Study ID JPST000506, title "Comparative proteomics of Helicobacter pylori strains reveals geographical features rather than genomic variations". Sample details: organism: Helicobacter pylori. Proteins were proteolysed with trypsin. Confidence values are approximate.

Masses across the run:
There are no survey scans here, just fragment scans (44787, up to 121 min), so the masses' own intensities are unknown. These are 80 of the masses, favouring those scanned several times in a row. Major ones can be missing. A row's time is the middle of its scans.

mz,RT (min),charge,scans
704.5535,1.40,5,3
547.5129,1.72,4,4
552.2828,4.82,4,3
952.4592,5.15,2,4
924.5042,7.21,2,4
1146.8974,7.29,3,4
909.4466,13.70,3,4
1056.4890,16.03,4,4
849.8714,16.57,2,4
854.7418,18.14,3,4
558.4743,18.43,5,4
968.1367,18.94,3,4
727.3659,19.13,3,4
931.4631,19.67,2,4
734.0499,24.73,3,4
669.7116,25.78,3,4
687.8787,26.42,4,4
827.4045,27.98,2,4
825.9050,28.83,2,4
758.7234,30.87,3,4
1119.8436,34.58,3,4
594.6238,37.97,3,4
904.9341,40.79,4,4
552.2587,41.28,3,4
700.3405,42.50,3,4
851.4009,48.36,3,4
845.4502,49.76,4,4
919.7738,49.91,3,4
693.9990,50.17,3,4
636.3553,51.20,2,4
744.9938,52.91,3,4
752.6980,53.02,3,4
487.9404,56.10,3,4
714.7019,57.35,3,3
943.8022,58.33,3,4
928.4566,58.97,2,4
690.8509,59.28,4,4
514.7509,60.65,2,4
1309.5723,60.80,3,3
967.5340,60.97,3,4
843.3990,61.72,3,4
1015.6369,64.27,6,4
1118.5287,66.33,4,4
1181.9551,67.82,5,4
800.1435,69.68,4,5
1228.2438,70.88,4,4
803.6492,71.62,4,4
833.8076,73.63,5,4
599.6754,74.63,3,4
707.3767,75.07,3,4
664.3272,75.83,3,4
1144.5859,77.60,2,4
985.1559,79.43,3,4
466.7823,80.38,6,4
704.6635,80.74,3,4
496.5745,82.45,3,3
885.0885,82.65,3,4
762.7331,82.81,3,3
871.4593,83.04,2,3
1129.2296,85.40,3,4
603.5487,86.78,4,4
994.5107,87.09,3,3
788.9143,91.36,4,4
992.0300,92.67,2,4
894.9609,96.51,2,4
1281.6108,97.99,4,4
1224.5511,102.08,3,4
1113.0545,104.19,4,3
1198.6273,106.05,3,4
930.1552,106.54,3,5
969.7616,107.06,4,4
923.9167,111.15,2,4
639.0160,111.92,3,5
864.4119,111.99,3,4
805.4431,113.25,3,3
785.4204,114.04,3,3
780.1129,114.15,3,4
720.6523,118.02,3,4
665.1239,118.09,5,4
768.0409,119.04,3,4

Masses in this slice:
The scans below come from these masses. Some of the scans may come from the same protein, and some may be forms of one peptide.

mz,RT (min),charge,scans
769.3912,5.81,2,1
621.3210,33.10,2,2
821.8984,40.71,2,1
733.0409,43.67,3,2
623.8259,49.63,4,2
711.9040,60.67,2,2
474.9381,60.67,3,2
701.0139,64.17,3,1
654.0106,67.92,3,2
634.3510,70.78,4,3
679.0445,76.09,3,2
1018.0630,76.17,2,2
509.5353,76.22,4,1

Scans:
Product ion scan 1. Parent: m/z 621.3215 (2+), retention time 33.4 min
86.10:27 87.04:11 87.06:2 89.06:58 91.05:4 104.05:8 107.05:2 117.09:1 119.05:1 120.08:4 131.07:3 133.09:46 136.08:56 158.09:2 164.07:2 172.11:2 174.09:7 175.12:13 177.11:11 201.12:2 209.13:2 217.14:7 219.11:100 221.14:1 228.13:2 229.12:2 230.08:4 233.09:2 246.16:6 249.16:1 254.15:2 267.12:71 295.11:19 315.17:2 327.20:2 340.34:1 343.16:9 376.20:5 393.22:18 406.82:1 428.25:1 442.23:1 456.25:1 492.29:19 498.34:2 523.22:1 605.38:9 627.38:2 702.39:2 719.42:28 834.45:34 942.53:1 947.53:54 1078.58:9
Top hit: YMLDNLVFAR (99%)
Fragment ions:
y1 175.12
y2 246.16
y3 393.22
y4 492.29
y5 605.38
y6 719.42
y7 834.45
y8 947.53
y9 1078.58
b2 295.11
b4 523.22
y1-NH3 158.09
y3-NH3 376.20
y6-NH3 702.39
a2 267.12
internal-LD-CO 201.12
internal-FA 219.11
internal-NL 228.13
internal-LD 229.12
internal-DN 230.08
internal-NLV 327.20
internal-LDN 343.16
internal-DNLV 442.23
internal-LDNL 456.25
imm L/I 86.10
imm N 87.06
imm M 104.05
imm F 120.08
imm Y 136.08

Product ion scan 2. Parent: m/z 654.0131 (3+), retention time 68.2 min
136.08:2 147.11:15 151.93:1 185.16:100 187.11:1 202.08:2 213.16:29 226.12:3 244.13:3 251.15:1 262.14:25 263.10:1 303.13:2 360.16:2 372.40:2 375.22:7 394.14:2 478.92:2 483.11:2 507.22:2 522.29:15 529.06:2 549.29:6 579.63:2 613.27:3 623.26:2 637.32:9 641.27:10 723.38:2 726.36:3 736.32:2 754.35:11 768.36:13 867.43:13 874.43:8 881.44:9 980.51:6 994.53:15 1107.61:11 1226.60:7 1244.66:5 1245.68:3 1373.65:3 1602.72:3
Top hit: LVSGGTSNHLLLMDFLDK (99%)
Fragment ions:
y1 147.11
y2 262.14
y3 375.22
y4 522.29
y5 637.32
y6 768.36
y7 881.44
y8 994.53
y9 1107.61
y10 1244.66
y12²⁺ 723.38
y16²⁺ 874.43
b2 213.16
y2-H2O 244.13
a2 185.16
p²⁺ 980.51
internal-VS 187.11
internal-SN 202.08
internal-HL 251.15
internal-DF 263.10
internal-TSN 303.13
internal-MDF 394.14

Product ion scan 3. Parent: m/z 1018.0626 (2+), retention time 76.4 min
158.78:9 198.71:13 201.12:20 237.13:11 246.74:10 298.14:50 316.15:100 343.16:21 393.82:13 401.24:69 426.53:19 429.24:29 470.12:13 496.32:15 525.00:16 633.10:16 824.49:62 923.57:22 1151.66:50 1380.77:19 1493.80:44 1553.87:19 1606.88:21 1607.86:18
Top hit: ISDILNDINNVSLQLHVK (90%)
Fragment ions:
y4 496.32
y7 824.49
y8 923.57
y10 1151.66
y13 1493.80
y14 1606.88
b2 201.12
b3 316.15
b4 429.24
b3-H2O 298.14
a4 401.24
internal-HV 237.13
internal-LND 343.16

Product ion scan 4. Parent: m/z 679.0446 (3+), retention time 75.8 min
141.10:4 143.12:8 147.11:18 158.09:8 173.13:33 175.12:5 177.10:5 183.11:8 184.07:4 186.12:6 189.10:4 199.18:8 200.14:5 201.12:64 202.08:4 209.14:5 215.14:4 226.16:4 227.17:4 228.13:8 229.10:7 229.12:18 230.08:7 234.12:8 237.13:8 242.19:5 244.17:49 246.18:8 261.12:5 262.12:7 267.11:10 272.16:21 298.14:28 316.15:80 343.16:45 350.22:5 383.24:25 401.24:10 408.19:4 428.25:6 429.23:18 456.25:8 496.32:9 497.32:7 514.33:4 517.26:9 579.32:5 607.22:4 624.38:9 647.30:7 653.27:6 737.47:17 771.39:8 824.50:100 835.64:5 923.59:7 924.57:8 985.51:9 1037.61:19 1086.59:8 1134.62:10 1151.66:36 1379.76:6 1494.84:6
The same neutral mass as scan 3, at another charge. Shared peaks include scan 3's b2, b3, b4, y4, y7 and y10.
Top hit: ISDILNDINNVSLQLHVK (99%)
Fragment ions:
y1 147.11
y2 246.18
y3 383.24
y4 496.32
y5 624.38
y6 737.47
y7 824.50
y9 1037.61
y10 1151.66
y12 1379.76
b2 201.12
b3 316.15
b4 429.23
b7 771.39
y10-NH3 1134.62
b2-H2O 183.11
b3-H2O 298.14
a2 173.13
a4 401.24
internal-IL-CO 199.18
internal-LN-CO 200.14
internal-ND-CO 202.08
internal-HV-CO 209.14
internal-IL 227.17
internal-LN 228.13
internal-NN 229.10
internal-DI 229.12
internal-ND 230.08
internal-HV 237.13
internal-LND 343.16
internal-LHV 350.22
internal-VSLQ 428.25
internal-DILN 456.25

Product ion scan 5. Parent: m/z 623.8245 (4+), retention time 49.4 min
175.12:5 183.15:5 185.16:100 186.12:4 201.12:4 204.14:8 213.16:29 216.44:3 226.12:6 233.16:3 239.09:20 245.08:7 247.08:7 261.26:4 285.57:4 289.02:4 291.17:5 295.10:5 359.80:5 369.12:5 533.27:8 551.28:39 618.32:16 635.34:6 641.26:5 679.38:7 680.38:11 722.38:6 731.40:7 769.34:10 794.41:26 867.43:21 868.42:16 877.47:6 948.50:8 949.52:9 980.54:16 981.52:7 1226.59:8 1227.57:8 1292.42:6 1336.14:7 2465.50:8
Compared with scan 2, the neutral mass is about 532.25 Da heavier. Shared peaks include that scan's b2. Moved by the same mass: that scan's y1 to 679.38 (y6 here), y2 to 794.41 (y7 here).
Top hit: LVSGGTSNHLLLMDFLDKPYSGK (90%)
Fragment ions:
y2 204.14
y3 291.17
y5 551.28
y6 679.38
y7 794.41
b2 213.16
y2-H2O 186.12
y5-H2O 533.27
a2 185.16
internal-MD 247.08

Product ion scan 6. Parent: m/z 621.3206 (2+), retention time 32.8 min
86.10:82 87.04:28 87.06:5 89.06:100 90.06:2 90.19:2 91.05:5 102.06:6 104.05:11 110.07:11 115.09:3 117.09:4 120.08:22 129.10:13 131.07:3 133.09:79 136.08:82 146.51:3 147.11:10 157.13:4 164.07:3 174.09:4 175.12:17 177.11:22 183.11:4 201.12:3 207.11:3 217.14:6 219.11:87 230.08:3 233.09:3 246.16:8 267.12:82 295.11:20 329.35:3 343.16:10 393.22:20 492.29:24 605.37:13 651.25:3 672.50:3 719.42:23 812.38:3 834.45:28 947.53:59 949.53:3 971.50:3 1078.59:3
Same precursor as scan 1. Shared peaks include that scan's y2, y3, y4, y5, y6, y7, y8 and y9.
Top hit: YMLDNLVFAR (99%)
Fragment ions:
y1 175.12
y2 246.16
y3 393.22
y4 492.29
y5 605.37
y6 719.42
y7 834.45
y8 947.53
y9 1078.59
b2 295.11
a2 267.12
internal-FA 219.11
internal-DN 230.08
internal-LDN 343.16
imm L/I 86.10
imm N 87.06
imm M 104.05
imm F 120.08
imm Y 136.08

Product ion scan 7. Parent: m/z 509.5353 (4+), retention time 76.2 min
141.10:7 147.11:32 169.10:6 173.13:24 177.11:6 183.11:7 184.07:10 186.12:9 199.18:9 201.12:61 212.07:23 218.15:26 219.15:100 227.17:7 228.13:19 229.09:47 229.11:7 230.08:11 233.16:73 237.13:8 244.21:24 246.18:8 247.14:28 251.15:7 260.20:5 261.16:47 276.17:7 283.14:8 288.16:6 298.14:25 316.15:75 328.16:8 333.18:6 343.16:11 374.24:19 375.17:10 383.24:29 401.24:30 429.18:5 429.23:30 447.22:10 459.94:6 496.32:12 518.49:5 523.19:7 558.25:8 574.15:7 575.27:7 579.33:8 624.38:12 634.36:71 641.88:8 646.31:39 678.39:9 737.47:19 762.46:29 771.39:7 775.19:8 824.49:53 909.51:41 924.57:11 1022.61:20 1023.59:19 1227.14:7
Same neutral mass as scan 4, in a different charge state and at about the same time. Recurring here: scan 4's b7, y1, y2, y3, y4, y5, y6 and y7.
Top hit: ISDILNDINNVSLQLHVK (99%)
Fragment ions:
y1 147.11
y2 246.18
y3 383.24
y4 496.32
y5 624.38
y6 737.47
y7 824.49
b2 201.12
b3 316.15
b4 429.23
b7 771.39
b2-H2O 183.11
b3-H2O 298.14
a2 173.13
a3 288.16
a4 401.24
internal-NNV 328.16
internal-LND 343.16

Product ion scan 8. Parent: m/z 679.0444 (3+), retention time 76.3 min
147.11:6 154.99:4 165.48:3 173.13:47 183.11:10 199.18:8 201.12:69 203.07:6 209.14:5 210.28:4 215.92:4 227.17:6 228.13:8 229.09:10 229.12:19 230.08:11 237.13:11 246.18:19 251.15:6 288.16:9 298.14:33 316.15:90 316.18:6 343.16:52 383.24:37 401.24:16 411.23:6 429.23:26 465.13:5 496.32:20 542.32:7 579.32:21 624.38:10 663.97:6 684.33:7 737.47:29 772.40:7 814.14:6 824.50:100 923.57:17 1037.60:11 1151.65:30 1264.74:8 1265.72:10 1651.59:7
Same precursor as scan 4. The peaks in common include that scan's y2, y3, y4, y5, y6, y7, y9 and y10.
Top hit: ISDILNDINNVSLQLHVK (99%)
Fragment ions:
y1 147.11
y2 246.18
y3 383.24
y4 496.32
y5 624.38
y6 737.47
y7 824.50
y8 923.57
y9 1037.60
y10 1151.65
y11 1264.74
b2 201.12
b3 316.15
b4 429.23
b5 542.32
b2-H2O 183.11
b3-H2O 298.14
b4-H2O 411.23
a2 173.13
a3 288.16
a4 401.24
internal-IL-CO 199.18
internal-SD 203.07
internal-HV-CO 209.14
internal-IL 227.17
internal-LN 228.13
internal-NN 229.09
internal-DI 229.12
internal-ND 230.08
internal-HV 237.13
internal-LH 251.15
internal-LND 343.16

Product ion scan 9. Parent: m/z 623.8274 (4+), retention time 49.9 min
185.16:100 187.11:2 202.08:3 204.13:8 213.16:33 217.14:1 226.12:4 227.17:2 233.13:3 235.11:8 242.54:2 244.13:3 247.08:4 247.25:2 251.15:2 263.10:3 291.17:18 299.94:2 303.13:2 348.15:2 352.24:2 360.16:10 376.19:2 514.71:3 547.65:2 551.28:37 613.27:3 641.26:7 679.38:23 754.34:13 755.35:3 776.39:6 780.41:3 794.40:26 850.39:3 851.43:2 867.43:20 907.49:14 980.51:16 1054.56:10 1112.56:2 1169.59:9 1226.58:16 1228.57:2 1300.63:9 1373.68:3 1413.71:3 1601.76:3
Same precursor as scan 5. Recurring here: that scan's b2, y2, y3, y5, y6 and y7.
Top hit: LVSGGTSNHLLLMDFLDKPYSGK (99%)
Fragment ions:
y2 204.13
y3 291.17
y5 551.28
y6 679.38
y7 794.40
y8 907.49
y9 1054.56
y10 1169.59
y11 1300.63
y12 1413.71
b2 213.16
y2-NH3 187.11
y7-H2O 776.39
y17-H2O²⁺ 980.51
a2 185.16
internal-SN 202.08
internal-LL 227.17
internal-DF-CO 235.11
internal-DK 244.13
internal-MD 247.08
internal-HL 251.15
internal-DF 263.10
internal-TSN 303.13
internal-PYS 348.15
internal-LMD 360.16
internal-DFL 376.19

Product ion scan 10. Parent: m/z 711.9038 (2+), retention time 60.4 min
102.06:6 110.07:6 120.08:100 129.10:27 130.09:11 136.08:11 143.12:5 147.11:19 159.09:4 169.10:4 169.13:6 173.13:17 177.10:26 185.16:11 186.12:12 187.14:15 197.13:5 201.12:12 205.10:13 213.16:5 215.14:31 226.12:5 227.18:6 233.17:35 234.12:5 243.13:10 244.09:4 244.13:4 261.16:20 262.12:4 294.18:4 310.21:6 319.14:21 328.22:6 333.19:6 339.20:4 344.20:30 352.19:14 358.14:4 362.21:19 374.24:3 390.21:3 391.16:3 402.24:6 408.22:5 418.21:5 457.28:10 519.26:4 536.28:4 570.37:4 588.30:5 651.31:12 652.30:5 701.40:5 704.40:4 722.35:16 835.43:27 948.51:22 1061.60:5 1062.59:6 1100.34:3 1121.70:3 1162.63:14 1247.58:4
Top hit: FLTLLLADQNFK (99%)
Fragment ions:
y1 147.11
y2 294.18
y3 408.22
y4 536.28
y5 651.31
y6 722.35
y7 835.43
y8 948.51
y9 1061.60
b2 261.16
b3 362.21
y1-H2O 129.10
y1-NH3 130.09
y3-H2O 390.21
y4-NH3 519.26
b3-H2O 344.20
b4-H2O 457.28
b5-H2O 570.37
a2 233.17
internal-LT-CO 187.14
internal-LT-H2O 197.13
internal-LT 215.14
internal-LL 227.18
internal-NF-CO 234.12
internal-DQ 244.09
internal-NF 262.12
internal-LTL-H2O 310.21
internal-LTL 328.22
internal-DQN 358.14
imm F 120.08
y9+i 1062.59

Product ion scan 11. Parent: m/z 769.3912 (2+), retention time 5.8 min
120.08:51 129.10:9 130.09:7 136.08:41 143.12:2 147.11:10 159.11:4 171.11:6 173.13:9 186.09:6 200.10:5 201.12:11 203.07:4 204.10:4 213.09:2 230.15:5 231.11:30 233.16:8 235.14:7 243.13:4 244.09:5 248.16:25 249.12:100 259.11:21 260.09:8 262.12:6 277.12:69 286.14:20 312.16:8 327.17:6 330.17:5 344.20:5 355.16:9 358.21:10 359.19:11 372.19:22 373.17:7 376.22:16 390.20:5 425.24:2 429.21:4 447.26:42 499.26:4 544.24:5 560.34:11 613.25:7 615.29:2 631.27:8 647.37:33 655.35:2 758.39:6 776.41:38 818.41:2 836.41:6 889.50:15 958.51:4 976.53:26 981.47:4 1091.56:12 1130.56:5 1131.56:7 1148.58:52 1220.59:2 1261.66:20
Top hit: EFLGDSLESIAQTK (99%)
Fragment ions:
y1 147.11
y2 248.16
y3 376.22
y4 447.26
y5 560.34
y6 647.37
y7 776.41
y8 889.50
y9 976.53
y10 1091.56
y11 1148.58
y12 1261.66
b2 277.12
b3 390.20
y1-H2O 129.10
y1-NH3 130.09
y2-H2O 230.15
y3-H2O 358.21
y3-NH3 359.19
y9-H2O 958.51
y11-NH3 1131.56
b2-H2O 259.11
b3-H2O 372.19
b4-H2O 429.21
b5-H2O 544.24
b6-H2O 631.27
a2 249.12
internal-LG-CO 143.12
internal-LG 171.11
internal-SL-CO 173.13
internal-AQ 200.10
internal-SL 201.12
internal-DS 203.07
internal-LE 243.13
internal-GDS 260.09
internal-LGD 286.14
internal-SLE-H2O 312.16
internal-SLE 330.17
internal-LGDS 373.17
imm F 120.08

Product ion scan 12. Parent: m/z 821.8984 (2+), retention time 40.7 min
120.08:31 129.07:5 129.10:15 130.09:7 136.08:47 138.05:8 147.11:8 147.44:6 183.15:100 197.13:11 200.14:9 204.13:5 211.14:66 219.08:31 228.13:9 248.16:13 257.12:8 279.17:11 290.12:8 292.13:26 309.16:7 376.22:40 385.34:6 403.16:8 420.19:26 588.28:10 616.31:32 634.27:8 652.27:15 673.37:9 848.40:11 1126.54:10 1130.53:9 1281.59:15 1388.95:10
Top hit: AM[+15.9949]ASQFPVYQQPIF (80%) or anything else (20%)
Fragment ions:
y2 279.17
y3 376.22
b2 219.08
b3 290.12
b6 652.27
b8 848.40
b6-CH4SO 588.28
b6-H2O 634.27
internal-YQQ 420.19
internal-PVYQQ 616.31
imm F 120.08
imm Y 136.08

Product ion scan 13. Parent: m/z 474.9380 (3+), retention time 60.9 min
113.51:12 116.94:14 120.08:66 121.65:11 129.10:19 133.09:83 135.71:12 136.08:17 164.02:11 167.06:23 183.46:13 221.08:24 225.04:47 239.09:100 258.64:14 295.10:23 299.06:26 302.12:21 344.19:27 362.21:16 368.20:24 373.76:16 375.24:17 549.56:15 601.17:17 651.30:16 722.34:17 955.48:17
Same neutral mass as scan 10, in a different charge state. Shared peaks include that scan's b3, y5 and y6.
Top hit: FLTLLLADQNFK (90%)
Fragment ions:
y5 651.30
y6 722.34
b3 362.21
y1-H2O 129.10
b3-H2O 344.19
imm F 120.08

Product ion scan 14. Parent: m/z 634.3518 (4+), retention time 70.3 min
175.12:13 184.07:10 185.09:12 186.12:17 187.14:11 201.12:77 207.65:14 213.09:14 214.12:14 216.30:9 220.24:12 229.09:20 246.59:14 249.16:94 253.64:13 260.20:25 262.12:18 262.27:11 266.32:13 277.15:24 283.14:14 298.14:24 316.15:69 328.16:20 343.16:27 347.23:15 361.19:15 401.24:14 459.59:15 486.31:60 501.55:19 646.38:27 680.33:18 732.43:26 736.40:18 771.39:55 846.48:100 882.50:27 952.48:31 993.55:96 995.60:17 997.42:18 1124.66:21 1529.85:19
Relative to scan 7, the neutral mass is about 499.27 Da heavier. Shared peaks include scan 7's b2, b3 and b7. Shifted by that mass: scan 7's y1 to 646.38 (y5 here), y3 to 882.50 (y7 here), y4 to 995.60 (y8 here).
Top hit: ISDILNDINNVSLQLHVKEELK (90%)
Fragment ions:
y2 260.20
y5 646.38
y7 882.50
y8 995.60
b2 201.12
b3 316.15
b7 771.39
b3-H2O 298.14
internal-NNV 328.16
internal-LND 343.16

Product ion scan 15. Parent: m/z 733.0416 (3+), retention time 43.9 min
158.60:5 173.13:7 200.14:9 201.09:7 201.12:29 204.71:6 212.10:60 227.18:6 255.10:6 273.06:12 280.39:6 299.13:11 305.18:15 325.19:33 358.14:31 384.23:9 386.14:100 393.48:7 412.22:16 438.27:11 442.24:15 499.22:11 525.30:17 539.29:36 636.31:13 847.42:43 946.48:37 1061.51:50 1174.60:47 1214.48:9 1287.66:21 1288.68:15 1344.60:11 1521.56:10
Top hit: C[+39.9949]ELLSPNILIDVGHNPHSAK (75%) or anything else (25%)
Fragment ions:
y3 305.18
y4 442.24
y5 539.29
y8 847.42
y9 946.48
y10 1061.51
y11 1174.60
b2 273.06
b3 386.14
b4 499.22
y2-H2O 200.14
y2-NH3 201.12
y6-NH3 636.31
a3 358.14
internal-PN 212.10
internal-LL 227.18
internal-SPN 299.13
internal-PNI 325.19
internal-LSPN 412.22
internal-PNIL 438.27

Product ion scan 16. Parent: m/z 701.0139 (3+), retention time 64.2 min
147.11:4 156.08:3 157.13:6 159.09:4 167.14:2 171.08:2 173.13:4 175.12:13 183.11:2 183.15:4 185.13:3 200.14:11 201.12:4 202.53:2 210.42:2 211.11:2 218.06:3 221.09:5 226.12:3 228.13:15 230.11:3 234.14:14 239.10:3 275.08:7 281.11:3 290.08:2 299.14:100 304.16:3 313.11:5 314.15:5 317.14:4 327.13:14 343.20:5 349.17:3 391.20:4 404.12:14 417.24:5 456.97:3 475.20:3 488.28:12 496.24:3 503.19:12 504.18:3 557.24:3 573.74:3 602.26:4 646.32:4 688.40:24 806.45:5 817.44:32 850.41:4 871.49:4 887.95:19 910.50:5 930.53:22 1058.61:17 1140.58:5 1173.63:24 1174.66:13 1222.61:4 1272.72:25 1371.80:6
Top hit: YYGGC[+57.0215]EVVDKIESLAIER (99%)
Fragment ions:
y1 175.12
y2 304.16
y3 417.24
y4 488.28
y6 688.40
y7 817.44
y8 930.53
y9 1058.61
y10 1173.63
y11 1272.72
y12 1371.80
y16²⁺ 887.95
b2 327.13
a2 299.14
internal-LA-CO 157.13
internal-SL-CO 173.13
internal-SL-H2O 183.11
internal-LA 185.13
internal-SL 201.12
internal-GC[+57.0215] 218.06
internal-YG 221.09
internal-GGC[+57.0215] 275.08
internal-C[+57.0215]E 290.08
internal-VDK 343.20
internal-GGC[+57.0215]E 404.12

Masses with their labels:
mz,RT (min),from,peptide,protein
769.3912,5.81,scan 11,EFLGDSLESIAQTK,Dihydrofolate synthase/folylpolyglutamate synthase (A0A6F8ESS2)
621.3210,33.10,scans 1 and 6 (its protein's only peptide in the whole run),YMLDNLVFAR,rpoZ (rests on one peptide)
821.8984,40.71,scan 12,AM[+15.9949]ASQFPVYQQPIF (uncertain),"a variant or close relative of glyA, if the peptide is right"
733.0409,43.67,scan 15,C[+39.9949]ELLSPNILIDVGHNPHSAK (uncertain),"Dihydrofolate synthase/folylpolyglutamate synthase (A0A6F8ESS2), if the peptide is right"
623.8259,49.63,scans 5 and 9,LVSGGTSNHLLLMDFLDKPYSGK,glyA
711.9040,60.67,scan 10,FLTLLLADQNFK,Dihydrofolate synthase/folylpolyglutamate synthase (A0A6F8ESS2)
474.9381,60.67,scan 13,FLTLLLADQNFK,Dihydrofolate synthase/folylpolyglutamate synthase (A0A6F8ESS2)
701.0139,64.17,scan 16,YYGGC[+57.0215]EVVDKIESLAIER,glyA
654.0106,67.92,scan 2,LVSGGTSNHLLLMDFLDK,glyA
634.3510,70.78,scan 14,ISDILNDINNVSLQLHVKEELK,glyA
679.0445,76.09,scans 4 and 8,ISDILNDINNVSLQLHVK,glyA
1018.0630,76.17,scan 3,ISDILNDINNVSLQLHVK,glyA
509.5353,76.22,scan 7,ISDILNDINNVSLQLHVK,glyA

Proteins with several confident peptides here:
- Scans 2, 3, 4, 5, 7, 8, 9, 14 and 16: 5 peptides of Serine hydroxymethyltransferase (glyA, P56089). These scans cover residues 61-78, 304-326 and 381-402 of its 416 residues. Scan 12 may belong here too.
- Scans 10, 11 and 13: 2 peptides of Dihydrofolate synthase/folylpolyglutamate synthase (A0A6F8ESS2). These scans cover residues 61-72 and 168-181 of its 391 residues. Scan 15 may belong here too.